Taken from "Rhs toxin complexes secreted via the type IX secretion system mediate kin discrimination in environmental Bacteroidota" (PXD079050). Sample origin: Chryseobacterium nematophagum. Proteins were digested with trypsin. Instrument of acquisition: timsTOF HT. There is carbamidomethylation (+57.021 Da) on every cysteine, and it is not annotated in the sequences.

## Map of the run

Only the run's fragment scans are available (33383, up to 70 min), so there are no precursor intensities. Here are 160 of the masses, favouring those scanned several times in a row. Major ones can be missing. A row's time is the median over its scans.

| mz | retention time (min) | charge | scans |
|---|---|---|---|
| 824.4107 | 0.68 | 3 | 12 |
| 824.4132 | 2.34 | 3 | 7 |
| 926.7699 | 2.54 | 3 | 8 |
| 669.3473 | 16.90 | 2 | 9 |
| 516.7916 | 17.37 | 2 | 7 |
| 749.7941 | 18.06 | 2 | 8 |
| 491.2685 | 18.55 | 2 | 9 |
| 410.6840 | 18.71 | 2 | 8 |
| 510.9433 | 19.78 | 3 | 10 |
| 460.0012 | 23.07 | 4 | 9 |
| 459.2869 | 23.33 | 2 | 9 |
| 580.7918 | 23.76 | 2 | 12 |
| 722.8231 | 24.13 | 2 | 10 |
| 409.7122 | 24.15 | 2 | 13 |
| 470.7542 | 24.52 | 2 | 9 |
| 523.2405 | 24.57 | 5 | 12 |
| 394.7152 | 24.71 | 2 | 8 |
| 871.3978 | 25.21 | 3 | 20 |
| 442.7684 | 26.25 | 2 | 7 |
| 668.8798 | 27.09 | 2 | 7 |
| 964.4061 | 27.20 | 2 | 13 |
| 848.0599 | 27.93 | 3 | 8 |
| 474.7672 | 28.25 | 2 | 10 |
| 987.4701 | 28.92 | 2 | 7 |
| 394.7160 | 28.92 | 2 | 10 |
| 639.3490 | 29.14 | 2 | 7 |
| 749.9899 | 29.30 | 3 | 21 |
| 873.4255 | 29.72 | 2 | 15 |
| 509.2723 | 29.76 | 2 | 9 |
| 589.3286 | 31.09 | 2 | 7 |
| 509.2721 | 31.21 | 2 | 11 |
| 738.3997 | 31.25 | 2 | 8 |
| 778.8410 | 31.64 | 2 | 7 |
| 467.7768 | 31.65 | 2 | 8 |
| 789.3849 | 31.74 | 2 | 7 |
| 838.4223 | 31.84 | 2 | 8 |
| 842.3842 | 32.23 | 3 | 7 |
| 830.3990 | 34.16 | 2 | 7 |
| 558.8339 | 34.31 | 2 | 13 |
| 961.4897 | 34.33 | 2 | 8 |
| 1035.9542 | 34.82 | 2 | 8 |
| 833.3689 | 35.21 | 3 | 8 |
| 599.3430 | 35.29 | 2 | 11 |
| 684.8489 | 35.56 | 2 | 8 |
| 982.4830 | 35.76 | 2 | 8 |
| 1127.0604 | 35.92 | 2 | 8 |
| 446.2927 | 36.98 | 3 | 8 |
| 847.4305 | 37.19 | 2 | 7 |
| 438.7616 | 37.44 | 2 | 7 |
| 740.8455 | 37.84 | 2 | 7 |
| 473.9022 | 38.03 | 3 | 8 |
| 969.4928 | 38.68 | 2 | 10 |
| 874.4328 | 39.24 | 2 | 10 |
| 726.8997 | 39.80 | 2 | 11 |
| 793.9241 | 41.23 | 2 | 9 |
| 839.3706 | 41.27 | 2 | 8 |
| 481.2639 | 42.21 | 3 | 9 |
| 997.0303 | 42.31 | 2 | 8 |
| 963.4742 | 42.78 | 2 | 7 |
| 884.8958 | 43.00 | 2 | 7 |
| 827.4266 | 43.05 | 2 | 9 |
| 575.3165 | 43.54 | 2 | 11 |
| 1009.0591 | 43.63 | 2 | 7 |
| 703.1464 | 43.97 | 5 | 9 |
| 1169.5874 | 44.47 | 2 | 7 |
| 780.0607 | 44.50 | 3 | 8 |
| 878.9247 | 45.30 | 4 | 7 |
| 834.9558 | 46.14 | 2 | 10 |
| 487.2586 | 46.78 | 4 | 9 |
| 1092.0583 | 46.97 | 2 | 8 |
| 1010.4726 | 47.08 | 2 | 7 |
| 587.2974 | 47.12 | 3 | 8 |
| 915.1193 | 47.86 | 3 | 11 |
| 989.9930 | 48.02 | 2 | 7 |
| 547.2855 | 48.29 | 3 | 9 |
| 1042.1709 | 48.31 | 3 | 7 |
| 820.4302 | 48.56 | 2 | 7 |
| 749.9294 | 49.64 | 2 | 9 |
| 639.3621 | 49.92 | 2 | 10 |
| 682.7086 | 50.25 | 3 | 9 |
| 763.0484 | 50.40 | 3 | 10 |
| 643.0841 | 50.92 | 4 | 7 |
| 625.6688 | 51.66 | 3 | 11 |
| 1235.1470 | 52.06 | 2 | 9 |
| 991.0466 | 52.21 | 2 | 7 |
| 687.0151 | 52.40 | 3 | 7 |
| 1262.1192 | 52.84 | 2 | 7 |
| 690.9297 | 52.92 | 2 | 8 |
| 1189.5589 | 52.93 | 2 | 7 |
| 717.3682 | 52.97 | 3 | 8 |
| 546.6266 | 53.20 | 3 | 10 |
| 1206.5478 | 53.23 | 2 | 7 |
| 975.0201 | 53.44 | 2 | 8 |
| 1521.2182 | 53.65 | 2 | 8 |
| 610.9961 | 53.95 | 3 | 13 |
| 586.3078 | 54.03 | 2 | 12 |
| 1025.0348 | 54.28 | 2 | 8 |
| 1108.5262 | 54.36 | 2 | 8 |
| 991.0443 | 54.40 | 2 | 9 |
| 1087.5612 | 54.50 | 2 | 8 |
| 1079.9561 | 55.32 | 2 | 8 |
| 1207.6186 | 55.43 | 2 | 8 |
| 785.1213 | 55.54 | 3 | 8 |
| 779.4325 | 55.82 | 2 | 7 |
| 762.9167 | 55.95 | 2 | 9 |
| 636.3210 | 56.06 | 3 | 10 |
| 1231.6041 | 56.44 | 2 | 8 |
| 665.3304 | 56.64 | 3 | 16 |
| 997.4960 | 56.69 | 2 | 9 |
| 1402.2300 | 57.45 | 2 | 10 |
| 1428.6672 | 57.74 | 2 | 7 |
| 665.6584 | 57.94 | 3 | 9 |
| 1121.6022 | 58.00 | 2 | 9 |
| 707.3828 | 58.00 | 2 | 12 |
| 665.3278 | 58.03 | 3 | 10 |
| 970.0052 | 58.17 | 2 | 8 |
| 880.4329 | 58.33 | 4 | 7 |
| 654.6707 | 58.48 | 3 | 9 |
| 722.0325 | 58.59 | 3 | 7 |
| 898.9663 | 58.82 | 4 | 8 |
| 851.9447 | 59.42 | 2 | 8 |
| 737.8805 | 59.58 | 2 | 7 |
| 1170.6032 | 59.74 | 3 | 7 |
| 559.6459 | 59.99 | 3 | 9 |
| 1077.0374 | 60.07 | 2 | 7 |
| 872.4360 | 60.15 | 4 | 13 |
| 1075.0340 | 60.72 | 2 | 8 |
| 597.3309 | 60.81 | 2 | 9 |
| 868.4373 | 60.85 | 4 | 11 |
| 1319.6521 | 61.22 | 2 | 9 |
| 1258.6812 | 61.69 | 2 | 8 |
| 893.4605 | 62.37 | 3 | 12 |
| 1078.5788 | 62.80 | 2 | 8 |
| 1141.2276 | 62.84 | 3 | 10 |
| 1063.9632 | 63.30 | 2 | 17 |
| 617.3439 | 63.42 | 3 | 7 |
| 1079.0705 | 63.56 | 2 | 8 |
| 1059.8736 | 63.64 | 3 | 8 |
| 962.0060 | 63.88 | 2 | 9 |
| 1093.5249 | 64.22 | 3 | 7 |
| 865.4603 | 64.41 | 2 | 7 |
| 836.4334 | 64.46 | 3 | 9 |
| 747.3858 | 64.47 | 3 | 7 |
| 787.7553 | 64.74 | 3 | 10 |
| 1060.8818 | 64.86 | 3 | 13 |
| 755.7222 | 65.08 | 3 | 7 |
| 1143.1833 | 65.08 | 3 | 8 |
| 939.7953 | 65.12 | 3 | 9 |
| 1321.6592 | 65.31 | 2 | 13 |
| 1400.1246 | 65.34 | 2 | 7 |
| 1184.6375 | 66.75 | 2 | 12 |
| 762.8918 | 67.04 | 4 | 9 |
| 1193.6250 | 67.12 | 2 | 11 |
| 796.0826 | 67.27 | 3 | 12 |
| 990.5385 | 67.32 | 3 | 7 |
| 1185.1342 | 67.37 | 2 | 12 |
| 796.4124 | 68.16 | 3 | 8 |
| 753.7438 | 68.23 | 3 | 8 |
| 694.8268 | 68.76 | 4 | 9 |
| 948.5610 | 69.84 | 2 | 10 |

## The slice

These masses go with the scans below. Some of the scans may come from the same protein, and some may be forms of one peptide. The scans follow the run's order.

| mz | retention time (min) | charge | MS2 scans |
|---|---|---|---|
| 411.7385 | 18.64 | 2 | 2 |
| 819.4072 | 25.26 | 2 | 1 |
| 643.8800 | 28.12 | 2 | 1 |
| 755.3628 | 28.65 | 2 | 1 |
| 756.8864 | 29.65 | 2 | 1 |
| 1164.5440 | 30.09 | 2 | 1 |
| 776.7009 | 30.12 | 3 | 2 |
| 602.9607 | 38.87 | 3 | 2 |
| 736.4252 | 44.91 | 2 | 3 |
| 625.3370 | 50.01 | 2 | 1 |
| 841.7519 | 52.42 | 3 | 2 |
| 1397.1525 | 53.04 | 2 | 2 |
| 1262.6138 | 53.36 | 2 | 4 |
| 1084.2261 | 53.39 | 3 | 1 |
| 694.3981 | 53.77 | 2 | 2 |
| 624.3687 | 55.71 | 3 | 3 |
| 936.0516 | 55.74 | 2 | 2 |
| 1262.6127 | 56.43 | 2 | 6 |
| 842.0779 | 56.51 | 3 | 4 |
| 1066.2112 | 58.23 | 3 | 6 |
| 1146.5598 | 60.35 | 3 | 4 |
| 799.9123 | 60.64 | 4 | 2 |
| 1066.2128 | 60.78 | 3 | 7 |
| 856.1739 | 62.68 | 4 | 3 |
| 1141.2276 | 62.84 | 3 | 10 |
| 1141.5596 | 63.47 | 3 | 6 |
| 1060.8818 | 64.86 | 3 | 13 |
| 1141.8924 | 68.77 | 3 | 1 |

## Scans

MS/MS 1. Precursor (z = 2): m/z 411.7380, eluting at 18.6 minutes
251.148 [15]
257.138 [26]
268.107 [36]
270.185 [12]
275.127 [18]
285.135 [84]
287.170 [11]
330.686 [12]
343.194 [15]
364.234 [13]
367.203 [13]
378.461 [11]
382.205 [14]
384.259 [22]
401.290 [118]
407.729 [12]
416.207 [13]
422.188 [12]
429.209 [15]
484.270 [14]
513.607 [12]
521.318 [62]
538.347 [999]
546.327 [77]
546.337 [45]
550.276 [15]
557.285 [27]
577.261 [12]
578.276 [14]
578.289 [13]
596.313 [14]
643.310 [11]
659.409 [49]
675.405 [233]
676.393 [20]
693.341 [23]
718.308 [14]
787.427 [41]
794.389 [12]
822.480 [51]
What each peak is: y(5) at 546.327, y(6) at 659.409
What it could be:
1. YLVDGKK: 0.50
From: Type 1 glutamine amidotransferase domain-containing protein (D1632_15035, A0A3M7LAY1), if the peptide is right

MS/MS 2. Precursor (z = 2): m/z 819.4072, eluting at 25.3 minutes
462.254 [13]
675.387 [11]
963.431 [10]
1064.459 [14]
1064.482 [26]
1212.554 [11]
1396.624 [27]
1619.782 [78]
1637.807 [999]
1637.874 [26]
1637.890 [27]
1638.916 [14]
What each peak is: y(4) at 462.254, b(6) at 675.387, y(8) at 963.431, y(9) at 1064.482, y(12) at 1396.624, precursor at 1637.807
What it could be:
1. KINAFTNEEESEVK: 0.90
From: Type 1 glutamine amidotransferase domain-containing protein (D1632_15035, A0A3M7LAY1)

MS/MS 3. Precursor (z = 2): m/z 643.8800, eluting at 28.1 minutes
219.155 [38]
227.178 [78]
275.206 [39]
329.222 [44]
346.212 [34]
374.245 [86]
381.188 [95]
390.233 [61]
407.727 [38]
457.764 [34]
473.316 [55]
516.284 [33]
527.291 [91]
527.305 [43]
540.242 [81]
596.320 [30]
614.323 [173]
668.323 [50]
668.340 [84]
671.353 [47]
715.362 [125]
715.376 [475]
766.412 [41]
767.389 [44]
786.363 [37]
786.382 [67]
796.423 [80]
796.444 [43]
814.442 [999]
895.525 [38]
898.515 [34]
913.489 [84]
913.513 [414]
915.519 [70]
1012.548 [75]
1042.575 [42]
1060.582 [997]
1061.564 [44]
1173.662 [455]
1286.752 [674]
What each peak is: b(2) at 227.178, y(2) at 275.206, int(FVV) at 346.212, b(3) at 374.245, int(HDK) at 381.188, y(3) at 390.233, y(7) 2+ at 407.727, b(4) at 473.316, y(4) at 527.291, y(5)-H2O at 596.320, y(5) at 614.323, y(6) at 715.376, y(7)-H2O at 796.423, y(7) at 814.442, y(8) at 913.513, b(9) at 1012.548, y(9)-H2O at 1042.575, y(9) at 1060.582, y(10) at 1173.662, precursor at 1286.752
What it could be:
1. ILFVVTSHDKK: 0.99
From: Type 1 glutamine amidotransferase domain-containing protein (D1632_15035, A0A3M7LAY1)

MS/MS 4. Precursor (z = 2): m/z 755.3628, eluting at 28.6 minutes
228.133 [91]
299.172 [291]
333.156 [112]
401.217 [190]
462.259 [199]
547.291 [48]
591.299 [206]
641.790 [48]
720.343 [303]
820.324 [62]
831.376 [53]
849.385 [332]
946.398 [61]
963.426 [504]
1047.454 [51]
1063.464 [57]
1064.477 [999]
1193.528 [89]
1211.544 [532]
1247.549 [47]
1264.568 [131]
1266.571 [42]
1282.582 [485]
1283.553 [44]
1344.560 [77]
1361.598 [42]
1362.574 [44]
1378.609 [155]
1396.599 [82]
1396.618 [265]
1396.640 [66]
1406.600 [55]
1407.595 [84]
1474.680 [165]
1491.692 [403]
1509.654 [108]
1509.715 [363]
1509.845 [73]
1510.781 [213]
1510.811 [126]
Compared with scan 2, the neutral mass is about 128.09 Da lighter. The peaks in common include scan 2's y(4), y(8), y(9) and y(12). Shifted by that mass: scan 2's b(6) to 547.291 (b(5) here).
What each peak is: b(2) at 228.133, b(3) at 299.172, int(NAF) at 333.156, y(4) at 462.259, b(5) at 547.291, y(5) at 591.299, y(11) 2+ at 641.790, y(6) at 720.343, y(7)-H2O at 831.376, y(7) at 849.385, y(8)-NH3 at 946.398, y(8) at 963.426, y(9)-NH3 at 1047.454, y(9) at 1064.477, y(10)-H2O at 1193.528, y(10) at 1211.544, y(11)-H2O at 1264.568, y(11) at 1282.582, y(12)-H2O at 1378.609, y(12) at 1396.618, precursor at 1509.715
What it could be:
1. INAFTNEEESEVK: 0.99
From: Type 1 glutamine amidotransferase domain-containing protein (D1632_15035, A0A3M7LAY1)

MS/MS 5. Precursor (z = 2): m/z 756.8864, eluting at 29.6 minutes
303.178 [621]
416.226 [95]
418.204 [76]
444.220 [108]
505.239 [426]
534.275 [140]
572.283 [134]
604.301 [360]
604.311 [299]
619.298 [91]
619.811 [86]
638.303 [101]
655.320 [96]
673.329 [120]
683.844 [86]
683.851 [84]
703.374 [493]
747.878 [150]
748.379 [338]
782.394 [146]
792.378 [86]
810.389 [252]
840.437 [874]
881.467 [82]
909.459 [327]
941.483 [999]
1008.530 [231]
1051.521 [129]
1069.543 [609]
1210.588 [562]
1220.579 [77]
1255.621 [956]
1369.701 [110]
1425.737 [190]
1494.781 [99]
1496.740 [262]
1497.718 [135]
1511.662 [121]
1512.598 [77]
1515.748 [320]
What each peak is: y(2) at 303.178, a(4) at 416.226, y(3) at 418.204, b(4) at 444.220, y(4) at 505.239, b(5) at 572.283, y(5) at 604.301, b(6)-H2O at 655.320, b(6) at 673.329, y(6) at 703.374, precursor-H2O 2+ at 747.878, precursor-NH3 2+ at 748.379, a(7) at 782.394, b(7)-H2O at 792.378, b(7) at 810.389, y(7) at 840.437, a(8) at 881.467, b(8) at 909.459, y(8) at 941.483, b(9) at 1008.530, y(9)-H2O at 1051.521, y(9) at 1069.543, b(11) at 1210.588, y(10) at 1255.621, y(12) at 1425.737
What it could be:
1. SGLWQTHVVSDQR: 0.99
From: Type 1 glutamine amidotransferase domain-containing protein (D1632_15035, A0A3M7LAY1)

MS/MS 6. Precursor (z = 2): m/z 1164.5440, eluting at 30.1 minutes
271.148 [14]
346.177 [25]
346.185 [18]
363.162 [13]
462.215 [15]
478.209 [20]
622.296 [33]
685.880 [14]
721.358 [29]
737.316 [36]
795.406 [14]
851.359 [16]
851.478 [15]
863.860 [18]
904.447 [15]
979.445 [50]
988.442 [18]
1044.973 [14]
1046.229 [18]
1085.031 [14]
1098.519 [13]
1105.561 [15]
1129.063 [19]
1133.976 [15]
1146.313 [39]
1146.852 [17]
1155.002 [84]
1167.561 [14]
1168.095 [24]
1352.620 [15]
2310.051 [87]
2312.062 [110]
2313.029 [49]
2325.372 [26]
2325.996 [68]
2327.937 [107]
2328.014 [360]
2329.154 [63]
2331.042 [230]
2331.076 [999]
What each peak is: y(2)-H2O at 271.148, y(3) at 346.185, b(5) at 622.296, y(6) at 721.358, b(6) at 737.316, b(7) at 851.359, b(8) at 979.445, b(9)-H2O at 1098.519
What it could be:
1. IQQHDDNKHGSFEAFIDGNR: 0.90
From: N-acetyltransferase (D1632_15320, A0A3M7LAT5)

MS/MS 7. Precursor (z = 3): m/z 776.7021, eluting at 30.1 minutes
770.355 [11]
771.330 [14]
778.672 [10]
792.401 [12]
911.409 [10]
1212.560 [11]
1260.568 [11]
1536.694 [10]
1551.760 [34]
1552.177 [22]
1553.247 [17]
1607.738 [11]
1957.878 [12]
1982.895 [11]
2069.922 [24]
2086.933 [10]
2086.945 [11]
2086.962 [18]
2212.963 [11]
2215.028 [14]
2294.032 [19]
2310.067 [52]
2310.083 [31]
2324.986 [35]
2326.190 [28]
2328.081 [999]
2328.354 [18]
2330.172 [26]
What each peak is: y(7) at 792.401, y(16) 2+ at 911.409, y(11) at 1212.560, b(11) at 1260.568, b(13) at 1536.694, b(14) at 1607.738, b(17) at 1982.895, y(18)-NH3 at 2069.922, y(18) at 2086.933, y(19) at 2215.028, precursor at 2328.081
What it could be:
1. IQQHDDNKHGSFEAFIDGNR: 0.90
From: N-acetyltransferase (D1632_15320, A0A3M7LAT5)

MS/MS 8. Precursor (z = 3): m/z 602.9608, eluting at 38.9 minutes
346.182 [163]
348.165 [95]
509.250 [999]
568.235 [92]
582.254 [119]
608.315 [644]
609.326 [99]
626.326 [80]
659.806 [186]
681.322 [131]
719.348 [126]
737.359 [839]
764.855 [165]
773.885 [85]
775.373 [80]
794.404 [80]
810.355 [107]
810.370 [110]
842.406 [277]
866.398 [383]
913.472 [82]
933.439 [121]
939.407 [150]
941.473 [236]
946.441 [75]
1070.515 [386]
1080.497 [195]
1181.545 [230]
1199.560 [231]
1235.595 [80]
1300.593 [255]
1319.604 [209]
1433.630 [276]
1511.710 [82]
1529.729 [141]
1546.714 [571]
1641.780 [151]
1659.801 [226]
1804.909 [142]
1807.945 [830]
What each peak is: y(3) at 346.182, y(4) at 509.250, y(5) at 608.315, b(5) at 626.326, y(11) 2+ at 659.806, y(6)-H2O at 719.348, y(6) at 737.359, y(13)-H2O 2+ at 764.855, b(7) at 842.406, y(7) at 866.398, b(8) at 941.473, b(9) at 1070.515, y(9) at 1080.497, y(10) at 1181.545, b(10) at 1199.560, y(11)-H2O at 1300.593, y(12) at 1433.630, y(13) at 1546.714, y(14)-H2O at 1641.780, y(14) at 1659.801
What it could be:
1. FIIDHTDVEEVYNGR: 0.99
From: N-acetyltransferase (D1632_15320, A0A3M7LAT5)

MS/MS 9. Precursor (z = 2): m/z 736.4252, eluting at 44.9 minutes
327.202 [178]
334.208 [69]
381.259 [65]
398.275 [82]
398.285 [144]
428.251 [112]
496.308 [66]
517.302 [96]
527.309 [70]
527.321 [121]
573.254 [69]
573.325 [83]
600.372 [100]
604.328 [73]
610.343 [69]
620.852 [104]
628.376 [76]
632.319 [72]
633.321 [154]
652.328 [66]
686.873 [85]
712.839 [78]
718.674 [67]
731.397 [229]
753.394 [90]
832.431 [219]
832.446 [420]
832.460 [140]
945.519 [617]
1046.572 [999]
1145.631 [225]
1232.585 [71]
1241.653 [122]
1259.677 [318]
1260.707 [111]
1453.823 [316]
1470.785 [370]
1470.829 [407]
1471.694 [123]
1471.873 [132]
What each peak is: b(3) at 327.202, int(NVTL) at 428.251, y(4) at 517.302, b(5) at 527.321, y(10) 2+ at 573.325, y(5) at 632.319, y(6) at 731.397, y(7) at 832.446, y(8) at 945.519, y(9) at 1046.572, y(10) at 1145.631, y(11)-H2O at 1241.653, y(11) at 1259.677
What it could be:
1. IVNVTLTVDEQLK: 0.99
From: Malate dehydrogenase (D1631_07460, A0A3M7LBH1)

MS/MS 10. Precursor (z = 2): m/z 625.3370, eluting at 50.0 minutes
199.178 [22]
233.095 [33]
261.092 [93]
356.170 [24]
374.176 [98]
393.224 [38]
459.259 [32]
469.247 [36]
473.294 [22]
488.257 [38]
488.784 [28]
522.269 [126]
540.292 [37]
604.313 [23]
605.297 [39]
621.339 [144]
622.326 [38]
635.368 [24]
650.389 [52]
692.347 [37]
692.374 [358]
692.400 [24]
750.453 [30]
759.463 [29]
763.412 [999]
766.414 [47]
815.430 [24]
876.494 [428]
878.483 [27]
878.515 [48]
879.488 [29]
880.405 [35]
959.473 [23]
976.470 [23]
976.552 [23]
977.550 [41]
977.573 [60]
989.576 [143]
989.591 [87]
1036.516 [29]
What each peak is: a(2) at 233.095, b(2) at 261.092, b(3)-H2O at 356.170, b(3) at 374.176, y(3) at 393.224, b(4)-H2O at 469.247, y(4) at 522.269, b(5)-H2O at 540.292, y(5)-NH3 at 604.313, y(5) at 621.339, y(6) at 692.374, y(7) at 763.412, y(8) at 876.494, y(9) at 989.576
What it could be:
1. EMLIAAVEFAR: 0.99
From: N-acetyltransferase (D1632_15320, A0A3M7LAT5)

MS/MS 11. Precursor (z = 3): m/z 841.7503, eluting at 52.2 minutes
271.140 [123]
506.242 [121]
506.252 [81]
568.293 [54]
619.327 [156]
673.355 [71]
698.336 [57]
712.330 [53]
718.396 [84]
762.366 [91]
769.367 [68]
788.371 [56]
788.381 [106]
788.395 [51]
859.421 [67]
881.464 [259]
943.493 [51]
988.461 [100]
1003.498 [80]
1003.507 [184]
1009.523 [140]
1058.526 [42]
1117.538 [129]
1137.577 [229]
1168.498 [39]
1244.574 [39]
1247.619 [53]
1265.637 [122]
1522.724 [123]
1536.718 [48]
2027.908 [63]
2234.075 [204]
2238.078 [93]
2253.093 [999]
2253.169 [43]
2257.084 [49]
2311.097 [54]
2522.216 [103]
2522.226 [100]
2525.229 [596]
What each peak is: b(3) at 271.140, y(4) at 506.242, y(5) at 619.327, int(PVTDFL) at 673.355, y(6) at 718.396, y(7) at 881.464, b(9) at 943.493, y(8) at 1009.523, b(10) at 1058.526, y(9) at 1137.577, y(10)-H2O at 1247.619, y(10) at 1265.637, y(19) at 2253.093
What it could be:
1. NGVPVTDFLDAEQQQYVIEETK: 0.90
From: Malate dehydrogenase (D1631_07460, A0A3M7LBH1)

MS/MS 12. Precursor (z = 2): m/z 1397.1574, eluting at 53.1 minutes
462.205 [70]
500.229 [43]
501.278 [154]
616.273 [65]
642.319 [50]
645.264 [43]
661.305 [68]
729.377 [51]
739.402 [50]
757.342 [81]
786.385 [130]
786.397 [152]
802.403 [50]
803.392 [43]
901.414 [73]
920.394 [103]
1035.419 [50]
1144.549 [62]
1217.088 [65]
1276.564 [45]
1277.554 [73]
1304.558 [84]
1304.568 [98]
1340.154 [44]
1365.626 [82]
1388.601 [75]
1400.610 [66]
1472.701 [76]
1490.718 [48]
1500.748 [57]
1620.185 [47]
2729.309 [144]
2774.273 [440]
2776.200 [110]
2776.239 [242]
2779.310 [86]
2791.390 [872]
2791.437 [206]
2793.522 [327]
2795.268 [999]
What each peak is: no assignments
What it could be: unknown
Part of the spectrum fits: NM[Oxidation]VTGAAQMDGAILVCAATDGPMPQTR/2 at m/z 1396.65, with b(4) at 462.205, y(4) at 501.278, y(7) at 786.397, y(8) at 901.414, b(9) at 920.394, b(10) at 1035.419, y(11) at 1144.549, b(13) at 1276.564, y(12) at 1304.568

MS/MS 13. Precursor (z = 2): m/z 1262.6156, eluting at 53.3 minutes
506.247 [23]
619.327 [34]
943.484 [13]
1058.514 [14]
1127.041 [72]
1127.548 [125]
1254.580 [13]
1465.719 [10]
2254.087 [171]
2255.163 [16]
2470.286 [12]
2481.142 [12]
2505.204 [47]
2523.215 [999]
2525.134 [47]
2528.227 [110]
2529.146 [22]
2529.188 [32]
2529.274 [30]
What each peak is: y(4) at 506.247, y(5) at 619.327, b(9) at 943.484, b(10) at 1058.514, y(19) 2+ at 1127.548, y(19) at 2254.087
What it could be:
1. NGVPVTDFLDAEQQ[Deamidated]QYVIEETK: 0.15
2. NGVPVTDFLDAEQ[Deamidated]QQYVIEETK: 0.15
3. NGVPVTDFLDAEQQQ[Deamidated]YVIEETK: 0.15
4. NGVPVTDFLDAEQQQYVIEETK selected as M+1: 0.05
From: Malate dehydrogenase (D1631_07460, A0A3M7LBH1), if the peptide is right

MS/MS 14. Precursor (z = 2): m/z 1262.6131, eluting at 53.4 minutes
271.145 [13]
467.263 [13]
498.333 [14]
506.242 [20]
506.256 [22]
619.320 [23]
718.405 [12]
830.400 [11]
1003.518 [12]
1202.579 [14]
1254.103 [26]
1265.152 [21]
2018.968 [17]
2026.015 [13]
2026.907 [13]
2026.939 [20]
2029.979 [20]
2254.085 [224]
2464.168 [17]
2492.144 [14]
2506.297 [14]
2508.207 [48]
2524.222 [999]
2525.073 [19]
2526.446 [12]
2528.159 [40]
What each peak is: b(3) at 271.145, b(5) at 467.263, y(4) at 506.242, y(5) at 619.320, y(6) at 718.405, b(8) at 830.400, precursor-NH3 2+ at 1254.103, b(18) at 2018.968, y(19) at 2254.085, precursor at 2524.222
What it could be:
1. NGVPVTDFLDAEQQ[Deamidated]QYVIEETK: 0.30
2. NGVPVTDFLDAEQ[Deamidated]QQYVIEETK: 0.30
3. NGVPVTDFLDAEQQQ[Deamidated]YVIEETK: 0.25
From: Malate dehydrogenase (D1631_07460, A0A3M7LBH1)

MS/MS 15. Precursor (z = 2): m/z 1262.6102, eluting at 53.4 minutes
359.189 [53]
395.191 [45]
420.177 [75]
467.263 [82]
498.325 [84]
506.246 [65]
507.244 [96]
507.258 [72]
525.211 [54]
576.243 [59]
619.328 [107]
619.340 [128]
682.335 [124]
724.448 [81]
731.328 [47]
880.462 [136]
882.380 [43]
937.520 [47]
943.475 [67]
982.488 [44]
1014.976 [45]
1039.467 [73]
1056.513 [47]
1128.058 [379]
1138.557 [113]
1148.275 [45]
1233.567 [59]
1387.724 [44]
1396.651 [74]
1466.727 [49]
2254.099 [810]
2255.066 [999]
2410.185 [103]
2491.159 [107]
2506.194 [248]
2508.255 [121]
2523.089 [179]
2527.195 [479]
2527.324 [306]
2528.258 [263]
What each peak is: y(3)-H2O at 359.189, b(5) at 467.263, y(4) at 506.246, y(5) at 619.328, b(9) at 943.475, y(9) at 1138.557, y(12) at 1466.727, y(19) at 2254.099, y(21) at 2410.185
What it could be:
1. NGVPVTDFLDAEQQ[Deamidated]QYVIEETK: 0.45
2. NGVPVTDFLDAEQQQ[Deamidated]YVIEETK: 0.35
From: Malate dehydrogenase (D1631_07460, A0A3M7LBH1)

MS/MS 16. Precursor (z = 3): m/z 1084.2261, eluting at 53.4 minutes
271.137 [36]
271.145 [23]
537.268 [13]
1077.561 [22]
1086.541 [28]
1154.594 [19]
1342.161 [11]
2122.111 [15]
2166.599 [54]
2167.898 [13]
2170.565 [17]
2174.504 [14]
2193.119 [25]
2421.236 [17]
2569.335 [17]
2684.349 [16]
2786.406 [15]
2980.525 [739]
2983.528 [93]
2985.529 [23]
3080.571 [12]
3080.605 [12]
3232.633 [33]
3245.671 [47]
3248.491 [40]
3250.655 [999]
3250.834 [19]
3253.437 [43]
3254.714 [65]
What each peak is: b(3) at 271.137, y(21) 2+ at 1154.594, y(24) 2+ at 1342.161, y(19) at 2122.111, y(20) at 2193.119, y(22) at 2421.236, y(27) at 2980.525, b(28)-H2O at 2985.529
What it could be:
1. NGVPVTDFLDAEQQQYVIEETKVGGATLTK: 0.60
From: Malate dehydrogenase (D1631_07460, A0A3M7LBH1), if the peptide is right

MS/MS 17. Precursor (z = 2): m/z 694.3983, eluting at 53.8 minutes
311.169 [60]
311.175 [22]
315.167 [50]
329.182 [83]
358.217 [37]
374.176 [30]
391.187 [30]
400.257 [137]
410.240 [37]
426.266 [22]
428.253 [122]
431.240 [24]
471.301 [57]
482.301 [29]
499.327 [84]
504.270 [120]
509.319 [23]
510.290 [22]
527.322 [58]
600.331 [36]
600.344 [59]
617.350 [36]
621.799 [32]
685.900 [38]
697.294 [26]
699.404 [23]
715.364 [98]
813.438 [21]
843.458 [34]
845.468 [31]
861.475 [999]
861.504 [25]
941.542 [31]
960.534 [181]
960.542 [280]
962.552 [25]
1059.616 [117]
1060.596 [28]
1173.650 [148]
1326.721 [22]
What each peak is: b(3)-H2O at 311.169, int(TNV) at 315.167, b(3) at 329.182, y(3) at 391.187, a(4) at 400.257, b(4)-H2O at 410.240, b(4) at 428.253, y(7) 2+ at 431.240, int(PFLL) at 471.301, a(5) at 499.327, y(4) at 504.270, b(5)-NH3 at 510.290, b(5) at 527.322, y(5)-NH3 at 600.331, int(PFLLE) at 600.344, y(5) at 617.350, int(PFLLED) at 715.364, y(7)-H2O at 843.458, y(7) at 861.475, y(8) at 960.542, y(9) at 1059.616, y(10) at 1173.650
What it could be:
1. LTNVVPFLLEDK: 0.99
From: Type 1 glutamine amidotransferase domain-containing protein (D1632_15035, A0A3M7LAY1)

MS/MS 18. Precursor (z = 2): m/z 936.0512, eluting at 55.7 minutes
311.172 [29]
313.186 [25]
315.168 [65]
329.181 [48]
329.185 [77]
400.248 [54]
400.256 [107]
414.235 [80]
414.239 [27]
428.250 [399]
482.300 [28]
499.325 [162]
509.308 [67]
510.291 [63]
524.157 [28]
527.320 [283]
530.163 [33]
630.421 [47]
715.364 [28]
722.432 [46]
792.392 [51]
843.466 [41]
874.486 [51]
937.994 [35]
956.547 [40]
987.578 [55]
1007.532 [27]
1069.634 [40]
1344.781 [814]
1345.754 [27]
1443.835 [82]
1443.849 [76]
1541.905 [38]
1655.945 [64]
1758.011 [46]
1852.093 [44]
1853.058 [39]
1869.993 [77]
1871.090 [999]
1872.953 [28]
Compared with scan 17, the neutral mass is about 483.31 Da heavier. The peaks in common include that scan's b(3), b(4) and b(5). Moved by the same mass: that scan's y(3) to 874.486 (y(7) here), y(4) to 987.578 (y(8) here), y(7) to 1344.781 (y(11) here), y(8) to 1443.849 (y(12) here).
What each peak is: b(3)-H2O at 311.172, int(NVV) at 313.186, int(TNV) at 315.168, b(3) at 329.181, a(4) at 400.256, int(TNVV) at 414.235, b(4) at 428.250, a(5) at 499.325, b(5)-H2O at 509.308, b(5)-NH3 at 510.291, b(5) at 527.320, y(5) at 630.421, int(PFLLED) at 715.364, y(12) 2+ at 722.432, y(7) at 874.486, y(8) at 987.578, y(11) at 1344.781, y(12) at 1443.849, y(15) at 1758.011, precursor at 1871.090
What it could be:
1. LTNVVPFLLEDKLIEK: 0.90
From: Type 1 glutamine amidotransferase domain-containing protein (D1632_15035, A0A3M7LAY1)

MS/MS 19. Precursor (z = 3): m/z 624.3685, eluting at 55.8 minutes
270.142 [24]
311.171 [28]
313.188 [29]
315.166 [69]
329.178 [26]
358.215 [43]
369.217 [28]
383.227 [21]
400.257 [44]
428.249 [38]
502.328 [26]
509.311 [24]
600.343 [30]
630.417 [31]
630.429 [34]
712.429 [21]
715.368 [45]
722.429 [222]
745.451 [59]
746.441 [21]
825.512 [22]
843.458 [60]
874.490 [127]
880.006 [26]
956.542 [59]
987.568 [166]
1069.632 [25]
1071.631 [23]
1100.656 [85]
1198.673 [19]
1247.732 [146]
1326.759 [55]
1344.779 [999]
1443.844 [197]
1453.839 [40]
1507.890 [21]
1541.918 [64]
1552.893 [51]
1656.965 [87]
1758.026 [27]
Same neutral mass as scan 18, in a different charge state and at about the same time. Recurring here: that scan's b(4), y(5), y(7), y(8), y(11), y(12), y(12) 2+ and y(15).
What each peak is: b(3)-H2O at 311.171, int(NVV) at 313.188, int(TNV) at 315.166, b(3) at 329.178, int(PFL) at 358.215, a(4) at 400.257, b(4) at 428.249, y(4) at 502.328, b(5)-H2O at 509.311, int(PFLLE) at 600.343, y(5) at 630.417, int(PFLLED) at 715.368, y(12) 2+ at 722.429, y(6) at 745.451, y(7) at 874.490, y(8) at 987.568, y(9) at 1100.656, y(10) at 1247.732, y(11)-H2O at 1326.759, y(11) at 1344.779, y(12) at 1443.844, y(14) at 1656.965, y(15) at 1758.026
What it could be:
1. LTNVVPFLLEDKLIEK: 0.99
From: Type 1 glutamine amidotransferase domain-containing protein (D1632_15035, A0A3M7LAY1)

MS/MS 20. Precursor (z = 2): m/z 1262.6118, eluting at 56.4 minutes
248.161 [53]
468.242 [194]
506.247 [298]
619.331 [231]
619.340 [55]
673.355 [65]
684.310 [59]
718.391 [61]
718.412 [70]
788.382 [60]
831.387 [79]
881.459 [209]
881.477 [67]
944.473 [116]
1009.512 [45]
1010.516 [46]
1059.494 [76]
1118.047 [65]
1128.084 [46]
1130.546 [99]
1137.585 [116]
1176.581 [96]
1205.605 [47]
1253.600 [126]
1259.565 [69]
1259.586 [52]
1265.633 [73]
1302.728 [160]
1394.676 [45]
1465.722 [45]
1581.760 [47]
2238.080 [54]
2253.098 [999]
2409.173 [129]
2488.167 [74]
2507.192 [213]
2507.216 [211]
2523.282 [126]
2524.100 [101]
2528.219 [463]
Compared with scan 11, the neutral mass is about 0.98 Da heavier. The peaks in common include that scan's y(4), y(5), y(6), y(7), y(8), y(9), y(10) and y(19). Moved by the same mass: that scan's b(9) to 944.473, b(10) to 1059.494.
What each peak is: y(2) at 248.161, b(5) at 468.242, y(4) at 506.247, y(5) at 619.331, int(PVTDFL) at 673.355, b(7) at 684.310, y(6) at 718.391, b(8) at 831.387, y(7) at 881.459, b(9) at 944.473, y(8) at 1009.512, y(8) isotope at 1010.516, b(10) at 1059.494, y(19)-H2O 2+ at 1118.047, b(11) at 1130.546, y(9) at 1137.585, y(20) 2+ at 1176.581, precursor-H2O 2+ at 1253.600, b(12) at 1259.586, y(10) at 1265.633, y(11) at 1394.676, y(12) at 1465.722, y(19) at 2253.098, y(21) at 2409.173
What it could be:
1. N[Deamidated]GVPVTDFLDAEQQQYVIEETK: 0.98
From: Malate dehydrogenase (D1631_07460, A0A3M7LBH1)

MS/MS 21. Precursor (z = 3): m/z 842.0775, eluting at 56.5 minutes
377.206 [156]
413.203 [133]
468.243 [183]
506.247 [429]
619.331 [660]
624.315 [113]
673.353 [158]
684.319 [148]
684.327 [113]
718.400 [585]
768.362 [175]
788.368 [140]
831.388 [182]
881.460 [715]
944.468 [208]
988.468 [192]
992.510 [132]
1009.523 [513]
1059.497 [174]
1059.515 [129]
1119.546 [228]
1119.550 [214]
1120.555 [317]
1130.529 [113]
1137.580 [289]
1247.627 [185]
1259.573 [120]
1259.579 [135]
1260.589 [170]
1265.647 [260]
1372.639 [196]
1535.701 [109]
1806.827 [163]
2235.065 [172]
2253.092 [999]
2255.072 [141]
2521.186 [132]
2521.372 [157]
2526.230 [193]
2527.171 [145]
Same neutral mass as scan 20, at another charge and at about the same time. Shared peaks include that scan's y(4), y(5), y(6), y(7), y(8), y(9), y(10) and y(19).
What each peak is: y(3) at 377.206, int(PVTD) at 413.203, b(5) at 468.243, y(4) at 506.247, y(5) at 619.331, y(10)-H2O 2+ at 624.315, int(PVTDFL) at 673.353, b(7) at 684.319, y(6) at 718.400, b(8) at 831.388, y(7) at 881.460, b(9) at 944.468, y(8) at 1009.523, b(10) at 1059.497, y(9)-NH3 at 1120.555, b(11) at 1130.529, y(9) at 1137.580, y(10)-H2O at 1247.627, b(12) at 1259.579, b(12) isotope at 1260.589, y(10) at 1265.647, b(16) at 1806.827, y(19)-H2O at 2235.065, y(19) at 2253.092
What it could be:
1. N[Deamidated]GVPVTDFLDAEQQQYVIEETK: 0.95
From: Malate dehydrogenase (D1631_07460, A0A3M7LBH1)

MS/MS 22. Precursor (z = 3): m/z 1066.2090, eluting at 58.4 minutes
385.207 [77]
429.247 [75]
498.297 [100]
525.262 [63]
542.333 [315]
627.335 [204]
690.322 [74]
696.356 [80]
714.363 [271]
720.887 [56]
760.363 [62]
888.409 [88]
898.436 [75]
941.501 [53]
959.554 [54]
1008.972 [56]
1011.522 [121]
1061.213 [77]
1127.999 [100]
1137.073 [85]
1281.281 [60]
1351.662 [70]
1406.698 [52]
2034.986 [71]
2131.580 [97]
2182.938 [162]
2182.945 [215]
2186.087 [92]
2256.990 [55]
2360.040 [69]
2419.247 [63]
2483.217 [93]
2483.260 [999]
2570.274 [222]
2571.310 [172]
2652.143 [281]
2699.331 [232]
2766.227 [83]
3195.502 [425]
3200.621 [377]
What each peak is: b(4) at 385.207, b(5) at 498.297, b(6) at 627.335, b(7)-H2O at 696.356, b(7) at 714.363, y(14) 2+ at 720.887, y(9) at 959.554, b(10) at 1011.522, y(22) 2+ at 1137.073, y(27) 2+ at 1406.698, y(21) at 2186.087, y(24)-CH4SO at 2419.247, y(24) at 2483.260, y(25) at 2570.274, y(26) at 2699.331
What it could be:
1. LAEALESPISDVDGM[Oxidation]VIAAHSDTGMLPLLSK: 0.90
From: Malate dehydrogenase (D1631_07460, A0A3M7LBH1)

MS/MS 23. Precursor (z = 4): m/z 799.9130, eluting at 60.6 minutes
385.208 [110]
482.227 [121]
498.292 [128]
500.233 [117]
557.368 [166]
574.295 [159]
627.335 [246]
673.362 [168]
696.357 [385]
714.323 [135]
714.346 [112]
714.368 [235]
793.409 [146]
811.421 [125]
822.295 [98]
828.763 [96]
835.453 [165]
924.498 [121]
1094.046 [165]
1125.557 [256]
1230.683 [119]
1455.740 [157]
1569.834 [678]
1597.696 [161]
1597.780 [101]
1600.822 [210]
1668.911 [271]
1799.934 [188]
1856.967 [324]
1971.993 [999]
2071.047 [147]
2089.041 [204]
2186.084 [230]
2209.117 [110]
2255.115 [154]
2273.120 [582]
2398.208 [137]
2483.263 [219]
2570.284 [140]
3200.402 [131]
Same neutral mass as scan 22, in a different charge state, but 2 min later. A modification may sit on another residue here, which would move the fragments between the two sites. Shared peaks include scan 22's b(4), b(5), b(6), b(7), y(21), y(24) and y(25).
What each peak is: b(4) at 385.208, b(5) at 498.292, y(5) at 557.368, b(6) at 627.335, b(7)-H2O at 696.357, b(7) at 714.368, b(8)-H2O at 793.409, b(8) at 811.421, b(9) at 924.498, y(15) at 1569.834, y(16) at 1668.911, y(17) at 1799.934, y(18) at 1856.967, y(19) at 1971.993, y(20) at 2071.047, b(21)-H2O at 2089.041, y(21) at 2186.084, y(22)-CH4SO at 2209.117, y(22)-H2O at 2255.115, y(22) at 2273.120, y(24) at 2483.263, y(25) at 2570.284
What it could be:
1. LAEALESPISDVDGMVIAAHSDTGM[Oxidation]LPLLSK: 0.85
From: Malate dehydrogenase (D1631_07460, A0A3M7LBH1)

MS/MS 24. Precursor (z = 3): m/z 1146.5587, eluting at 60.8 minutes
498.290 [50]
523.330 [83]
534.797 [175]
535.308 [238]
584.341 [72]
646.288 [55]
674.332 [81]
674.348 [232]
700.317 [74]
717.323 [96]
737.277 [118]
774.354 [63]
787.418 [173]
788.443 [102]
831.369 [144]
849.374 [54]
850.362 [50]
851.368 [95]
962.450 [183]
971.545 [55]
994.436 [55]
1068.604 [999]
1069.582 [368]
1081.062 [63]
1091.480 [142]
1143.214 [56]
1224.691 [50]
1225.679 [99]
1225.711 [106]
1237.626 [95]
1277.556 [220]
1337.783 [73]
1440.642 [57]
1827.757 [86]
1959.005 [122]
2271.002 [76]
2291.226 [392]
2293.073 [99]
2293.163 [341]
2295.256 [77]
What each peak is: y(11) 2+ at 534.797, y(12) 2+ at 584.341, y(7) at 674.348, b(6)-H2O at 700.317, y(8) at 787.418, b(7)-H2O at 831.369, b(7) at 849.374, b(8) at 962.450, y(10) at 971.545, y(11) at 1068.604, y(21) 2+ at 1081.062, b(9) at 1091.480, y(13) at 1224.691, b(11) at 1277.556, y(14) at 1337.783, b(12) at 1440.642, b(16) at 1827.757, b(20) at 2271.002
What it could be:
1. M[Oxidation]IPCSLMLEGEYGQSDICLGVPAIIGANGVEK: 0.85
From: Malate dehydrogenase (D1631_07460, A0A3M7LBH1)

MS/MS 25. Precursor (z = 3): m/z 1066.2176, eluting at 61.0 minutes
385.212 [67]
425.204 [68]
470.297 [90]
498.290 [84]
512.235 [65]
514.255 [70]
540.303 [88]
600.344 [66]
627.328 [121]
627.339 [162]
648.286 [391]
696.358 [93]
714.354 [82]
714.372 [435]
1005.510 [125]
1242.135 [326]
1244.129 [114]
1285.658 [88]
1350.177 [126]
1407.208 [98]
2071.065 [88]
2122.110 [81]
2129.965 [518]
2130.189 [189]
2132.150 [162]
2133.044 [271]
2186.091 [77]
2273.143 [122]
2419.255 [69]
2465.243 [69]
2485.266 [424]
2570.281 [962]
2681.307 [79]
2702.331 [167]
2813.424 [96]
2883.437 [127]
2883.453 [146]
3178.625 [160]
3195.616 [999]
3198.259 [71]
The same neutral mass as scan 23, at another charge and at about the same time. The peaks in common include scan 23's b(4), b(5), b(6), b(7), y(20), y(21), y(22) and y(25).
What each peak is: b(4) at 385.212, a(5) at 470.297, b(5) at 498.290, b(6) at 627.339, b(7)-H2O at 696.358, b(7) at 714.372, y(24) 2+ at 1242.135, y(25) 2+ at 1285.658, y(26) 2+ at 1350.177, y(20) at 2071.065, y(21)-CH4SO at 2122.110, y(21) at 2186.091, y(22) at 2273.143, y(24)-CH4SO at 2419.255, y(24)-H2O at 2465.243, y(25) at 2570.281, y(26)-H2O at 2681.307, y(28) at 2883.453
What it could be:
1. LAEALESPISDVDGMVIAAHSDTGM[Oxidation]LPLLSK: 0.55
2. LAEALESPISDVDGM[Oxidation]VIAAHSDTGMLPLLSK: 0.35
From: Malate dehydrogenase (D1631_07460, A0A3M7LBH1)

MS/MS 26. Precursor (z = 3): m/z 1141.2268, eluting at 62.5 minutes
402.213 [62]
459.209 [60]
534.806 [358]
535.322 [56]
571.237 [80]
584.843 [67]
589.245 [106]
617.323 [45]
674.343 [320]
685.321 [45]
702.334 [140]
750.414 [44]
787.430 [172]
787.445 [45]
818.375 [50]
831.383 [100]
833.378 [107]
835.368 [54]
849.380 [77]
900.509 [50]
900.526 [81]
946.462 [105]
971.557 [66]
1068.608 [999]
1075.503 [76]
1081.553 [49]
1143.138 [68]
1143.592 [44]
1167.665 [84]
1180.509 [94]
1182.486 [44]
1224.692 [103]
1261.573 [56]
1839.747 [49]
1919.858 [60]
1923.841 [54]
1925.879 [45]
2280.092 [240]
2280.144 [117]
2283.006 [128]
Relative to scan 24, the neutral mass is about 16.00 Da lighter. Shared peaks include scan 24's y(7), y(8), y(10), y(11), y(11) 2+ and y(13). Shifted by that mass: scan 24's b(7) to 833.378, b(8) to 946.462, b(9) to 1075.503, b(11) to 1261.573.
What each peak is: y(11) 2+ at 534.806, b(5)-H2O at 571.237, b(5) at 589.245, y(6) at 617.323, y(7) at 674.343, b(6) at 702.334, y(8) at 787.430, b(7) at 833.378, y(9) at 900.509, b(8) at 946.462, y(10) at 971.557, y(11) at 1068.608, b(9) at 1075.503, y(12) at 1167.665, y(13) at 1224.692, b(11) at 1261.573
What it could be:
1. MIPCSLMLEGEYGQSDICLGVPAIIGANGVEK: 0.90
From: Malate dehydrogenase (D1631_07460, A0A3M7LBH1)

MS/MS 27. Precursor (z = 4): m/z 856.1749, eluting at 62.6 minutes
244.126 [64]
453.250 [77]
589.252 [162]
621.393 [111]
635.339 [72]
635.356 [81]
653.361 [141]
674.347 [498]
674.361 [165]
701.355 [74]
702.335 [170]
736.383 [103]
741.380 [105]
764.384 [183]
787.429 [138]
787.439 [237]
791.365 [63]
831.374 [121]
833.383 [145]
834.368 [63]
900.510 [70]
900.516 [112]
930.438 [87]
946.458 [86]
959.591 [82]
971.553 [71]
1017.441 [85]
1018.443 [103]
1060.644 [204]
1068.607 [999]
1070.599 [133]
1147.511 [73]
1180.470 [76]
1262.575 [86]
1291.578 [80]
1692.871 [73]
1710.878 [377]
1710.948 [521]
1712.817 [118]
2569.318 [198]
Same neutral mass as scan 26, in a different charge state and at about the same time. The peaks in common include scan 26's b(5), b(6), b(8), y(7), y(8), y(9), y(10) and y(11).
What each peak is: b(5) at 589.252, y(7) at 674.347, b(6) at 702.335, y(8) at 787.429, y(9) at 900.516, b(8) at 946.458, y(10) at 971.553, y(11) at 1068.607
What it could be:
1. MIPCSLMLEGEYGQSDICLGVPAIIGANGVEK: 0.90
From: Malate dehydrogenase (D1631_07460, A0A3M7LBH1)

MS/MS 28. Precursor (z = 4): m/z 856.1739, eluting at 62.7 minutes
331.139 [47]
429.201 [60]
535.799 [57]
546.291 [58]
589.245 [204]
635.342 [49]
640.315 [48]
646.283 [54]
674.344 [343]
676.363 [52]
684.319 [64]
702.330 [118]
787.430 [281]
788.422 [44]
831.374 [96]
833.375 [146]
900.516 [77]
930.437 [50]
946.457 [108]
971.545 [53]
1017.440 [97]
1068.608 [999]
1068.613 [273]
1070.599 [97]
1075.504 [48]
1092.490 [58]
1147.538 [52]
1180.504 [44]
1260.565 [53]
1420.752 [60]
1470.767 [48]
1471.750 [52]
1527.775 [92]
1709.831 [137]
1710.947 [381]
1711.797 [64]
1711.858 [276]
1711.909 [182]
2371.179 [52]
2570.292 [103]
Same precursor as scan 27 and at about the same time. The peaks in common include that scan's b(5), b(6), b(8), y(7), y(8), y(9), y(10) and y(11).
What each peak is: int(LEGE) at 429.201, y(5) at 546.291, b(5) at 589.245, y(7) at 674.344, b(6)-H2O at 684.319, b(6) at 702.330, y(8) at 787.430, b(7) at 833.375, y(9) at 900.516, b(8) at 946.457, y(10) at 971.545, y(11) at 1068.608, b(9) at 1075.504
What it could be:
1. MIPCSLMLEGEYGQSDICLGVPAIIGANGVEK: 0.90
From: Malate dehydrogenase (D1631_07460, A0A3M7LBH1)

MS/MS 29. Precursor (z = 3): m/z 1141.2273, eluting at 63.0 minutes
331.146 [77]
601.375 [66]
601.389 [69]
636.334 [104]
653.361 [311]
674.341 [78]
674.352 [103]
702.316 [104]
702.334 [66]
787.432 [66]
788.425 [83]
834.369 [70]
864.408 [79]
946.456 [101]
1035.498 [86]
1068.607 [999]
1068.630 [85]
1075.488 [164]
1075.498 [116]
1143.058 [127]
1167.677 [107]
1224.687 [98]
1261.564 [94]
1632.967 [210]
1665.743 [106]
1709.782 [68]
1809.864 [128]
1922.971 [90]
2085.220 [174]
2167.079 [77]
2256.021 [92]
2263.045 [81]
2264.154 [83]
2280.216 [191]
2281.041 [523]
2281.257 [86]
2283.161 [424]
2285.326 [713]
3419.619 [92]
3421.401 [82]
Same precursor as scan 26 and at about the same time. Shared peaks include scan 26's b(8), b(9), b(11), y(7), y(8), y(11), y(12) and y(13).
What each peak is: int(CLG) at 331.146, a(6) at 674.341, y(7) at 674.352, b(6) at 702.334, y(8) at 787.432, b(8) at 946.456, y(11) at 1068.607, b(9) at 1075.498, y(12) at 1167.677, y(13) at 1224.687, b(11) at 1261.564
What it could be:
1. MIPCSLMLEGEYGQSDICLGVPAIIGANGVEK: 0.90
From: Malate dehydrogenase (D1631_07460, A0A3M7LBH1)

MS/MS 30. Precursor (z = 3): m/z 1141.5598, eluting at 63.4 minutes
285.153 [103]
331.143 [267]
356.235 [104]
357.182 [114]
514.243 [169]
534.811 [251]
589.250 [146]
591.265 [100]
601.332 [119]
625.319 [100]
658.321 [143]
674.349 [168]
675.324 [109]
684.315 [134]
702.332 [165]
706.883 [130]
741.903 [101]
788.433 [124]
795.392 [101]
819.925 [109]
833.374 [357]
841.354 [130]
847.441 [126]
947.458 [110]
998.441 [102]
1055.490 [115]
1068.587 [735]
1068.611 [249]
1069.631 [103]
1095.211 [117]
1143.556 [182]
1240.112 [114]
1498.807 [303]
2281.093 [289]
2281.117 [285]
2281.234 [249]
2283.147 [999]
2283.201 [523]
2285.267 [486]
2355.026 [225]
What each peak is: y(11) 2+ at 534.811, b(5) at 589.250, y(7) at 674.349, b(6) at 702.332, b(7) at 833.374, y(11) at 1068.611
What it could be:
1. MIPCSLMLEGEYGQSDICLGVPAIIGANGVEK selected as M+1: 0.30
2. MIPCSLMLEGEYGQ[Deamidated]SDICLGVPAIIGANGVEK: 0.05
From: Malate dehydrogenase (D1631_07460, A0A3M7LBH1), if the peptide is right

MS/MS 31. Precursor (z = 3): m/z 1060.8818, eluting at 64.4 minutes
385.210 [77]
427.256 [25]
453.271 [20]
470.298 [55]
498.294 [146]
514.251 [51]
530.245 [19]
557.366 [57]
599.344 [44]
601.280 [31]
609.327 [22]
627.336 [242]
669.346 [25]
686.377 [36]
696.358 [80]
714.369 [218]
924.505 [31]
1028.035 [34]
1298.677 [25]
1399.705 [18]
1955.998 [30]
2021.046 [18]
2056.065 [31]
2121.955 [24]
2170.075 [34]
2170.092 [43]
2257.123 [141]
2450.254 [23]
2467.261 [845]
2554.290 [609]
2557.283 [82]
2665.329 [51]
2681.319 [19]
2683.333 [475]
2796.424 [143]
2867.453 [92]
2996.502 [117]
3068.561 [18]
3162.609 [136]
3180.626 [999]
Compared with scan 22, the neutral mass is about 15.98 Da lighter. Recurring here: scan 22's b(4), b(5), b(6) and b(7). Moved by the same mass: scan 22's y(21) to 2170.092, y(24) to 2467.261, y(25) to 2554.290, y(26) to 2683.333.
What each peak is: b(4) at 385.210, a(5) at 470.298, b(5) at 498.294, y(5) at 557.366, a(6) at 599.344, b(6)-H2O at 609.327, b(6) at 627.336, a(7) at 686.377, b(7)-H2O at 696.358, b(7) at 714.369, b(9) at 924.505, y(20) 2+ at 1028.035, y(12) at 1298.677, y(19) at 1955.998, y(21) at 2170.092, y(22) at 2257.123, y(24)-NH3 at 2450.254, y(24) at 2467.261, y(25) at 2554.290, y(26)-H2O at 2665.329, y(26) at 2683.333, y(27) at 2796.424, y(28) at 2867.453, y(29) at 2996.502, precursor at 3180.626
What it could be:
1. LAEALESPISDVDGMVIAAHSDTGMLPLLSK: 0.90
From: Malate dehydrogenase (D1631_07460, A0A3M7LBH1)

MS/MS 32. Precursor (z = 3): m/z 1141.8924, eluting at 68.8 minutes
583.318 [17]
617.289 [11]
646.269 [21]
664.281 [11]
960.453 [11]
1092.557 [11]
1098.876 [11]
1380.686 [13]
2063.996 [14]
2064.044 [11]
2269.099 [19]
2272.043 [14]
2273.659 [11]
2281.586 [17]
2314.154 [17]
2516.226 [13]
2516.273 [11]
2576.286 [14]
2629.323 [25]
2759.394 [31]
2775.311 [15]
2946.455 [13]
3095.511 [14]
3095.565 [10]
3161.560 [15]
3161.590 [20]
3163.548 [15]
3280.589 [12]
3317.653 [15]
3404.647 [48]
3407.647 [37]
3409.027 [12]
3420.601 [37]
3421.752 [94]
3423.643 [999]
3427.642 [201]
What each peak is: b(7)-H2O at 646.269, b(7) at 664.281, y(24) 2+ at 1380.686, b(19) at 2063.996, y(18) at 2064.044, y(20) at 2314.154, y(22) at 2516.226, y(23) at 2629.323, y(26) at 2946.455, y(29) at 3161.560, precursor at 3423.643
What it could be:
1. MMGGTSVMLTTSYVTDFKITAEQLDEAINEK: 0.90
From: Aminotransferase (D1632_09935, A0A3M7LAW1)

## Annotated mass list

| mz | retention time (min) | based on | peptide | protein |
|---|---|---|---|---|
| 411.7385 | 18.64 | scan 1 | YLVDGKK (only a guess) | Type 1 glutamine amidotransferase domain-containing protein (A0A3M7LAY1), if the peptide is right |
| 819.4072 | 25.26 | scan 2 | KINAFTNEEESEVK | Type 1 glutamine amidotransferase domain-containing protein (A0A3M7LAY1) |
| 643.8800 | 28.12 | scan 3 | ILFVVTSHDKK | Type 1 glutamine amidotransferase domain-containing protein (A0A3M7LAY1) |
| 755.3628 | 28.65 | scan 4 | INAFTNEEESEVK | Type 1 glutamine amidotransferase domain-containing protein (A0A3M7LAY1) |
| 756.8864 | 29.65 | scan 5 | SGLWQTHVVSDQR | Type 1 glutamine amidotransferase domain-containing protein (A0A3M7LAY1) |
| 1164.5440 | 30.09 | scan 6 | IQQHDDNKHGSFEAFIDGNR | N-acetyltransferase (A0A3M7LAT5) |
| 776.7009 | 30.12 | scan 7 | IQQHDDNKHGSFEAFIDGNR | N-acetyltransferase (A0A3M7LAT5) |
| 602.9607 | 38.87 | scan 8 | FIIDHTDVEEVYNGR | N-acetyltransferase (A0A3M7LAT5) |
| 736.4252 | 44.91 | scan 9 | IVNVTLTVDEQLK | Malate dehydrogenase (A0A3M7LBH1) |
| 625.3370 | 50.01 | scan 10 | EMLIAAVEFAR | N-acetyltransferase (A0A3M7LAT5) |
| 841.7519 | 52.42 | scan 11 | NGVPVTDFLDAEQQQYVIEETK | Malate dehydrogenase (A0A3M7LBH1) |
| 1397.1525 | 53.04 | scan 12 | unknown | - |
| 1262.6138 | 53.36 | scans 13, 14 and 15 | NGVPVTDFLDAEQQ[Deamidated]QYVIEETK (site uncertain) | Malate dehydrogenase (A0A3M7LBH1) |
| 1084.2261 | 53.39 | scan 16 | NGVPVTDFLDAEQQQYVIEETKVGGATLTK (uncertain) | Malate dehydrogenase (A0A3M7LBH1), if the peptide is right |
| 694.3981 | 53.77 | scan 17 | LTNVVPFLLEDK | Type 1 glutamine amidotransferase domain-containing protein (A0A3M7LAY1) |
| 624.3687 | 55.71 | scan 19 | LTNVVPFLLEDKLIEK | Type 1 glutamine amidotransferase domain-containing protein (A0A3M7LAY1) |
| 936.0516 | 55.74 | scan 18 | LTNVVPFLLEDKLIEK | Type 1 glutamine amidotransferase domain-containing protein (A0A3M7LAY1) |
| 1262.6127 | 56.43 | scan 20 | N[Deamidated]GVPVTDFLDAEQQQYVIEETK | Malate dehydrogenase (A0A3M7LBH1) |
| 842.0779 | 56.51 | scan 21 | N[Deamidated]GVPVTDFLDAEQQQYVIEETK | Malate dehydrogenase (A0A3M7LBH1) |
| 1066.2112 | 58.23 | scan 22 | LAEALESPISDVDGM[Oxidation]VIAAHSDTGMLPLLSK | Malate dehydrogenase (A0A3M7LBH1) |
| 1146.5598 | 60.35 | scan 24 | M[Oxidation]IPCSLMLEGEYGQSDICLGVPAIIGANGVEK | Malate dehydrogenase (A0A3M7LBH1) |
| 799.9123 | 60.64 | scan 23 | LAEALESPISDVDGMVIAAHSDTGM[Oxidation]LPLLSK | Malate dehydrogenase (A0A3M7LBH1) |
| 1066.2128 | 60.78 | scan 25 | LAEALESPISDVDGMVIAAHSDTGM[Oxidation]LPLLSK (site uncertain) | Malate dehydrogenase (A0A3M7LBH1) |
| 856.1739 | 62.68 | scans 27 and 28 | MIPCSLMLEGEYGQSDICLGVPAIIGANGVEK | Malate dehydrogenase (A0A3M7LBH1) |
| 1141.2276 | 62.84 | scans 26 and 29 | MIPCSLMLEGEYGQSDICLGVPAIIGANGVEK | Malate dehydrogenase (A0A3M7LBH1) |
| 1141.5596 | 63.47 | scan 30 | MIPCSLMLEGEYGQSDICLGVPAIIGANGVEK selected as M+1 (only a guess) | Malate dehydrogenase (A0A3M7LBH1), if the peptide is right |
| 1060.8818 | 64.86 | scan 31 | LAEALESPISDVDGMVIAAHSDTGMLPLLSK | Malate dehydrogenase (A0A3M7LBH1) |
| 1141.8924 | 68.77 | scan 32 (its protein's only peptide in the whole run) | MMGGTSVMLTTSYVTDFKITAEQLDEAINEK | Aminotransferase (A0A3M7LAW1) (rests on one peptide) |

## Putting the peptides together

- Scans 2, 3, 4, 5, 17, 18 and 19: 6 peptides of Type 1 glutamine amidotransferase domain-containing protein (D1632_15035, A0A3M7LAY1). These scans cover residues 5-15, 153-182 and 189-201 of its 224 residues. Scan 1 may belong here too.
- Scans 6, 7, 8 and 10: 3 peptides of N-acetyltransferase (D1632_15320, A0A3M7LAT5). These scans cover residues 3-22, 36-50 and 55-65 of its 93 residues.
- Scans 9, 11, 14, 15, 20, 21, 22, 23, 24, 25, 26, 27, 28, 29 and 31: 4 peptides of Malate dehydrogenase (D1631_07460, A0A3M7LBH1). These scans cover residues 156-186, 190-211 and 247-291 of its 308 residues. Scans 13, 16 and 30 may belong here too.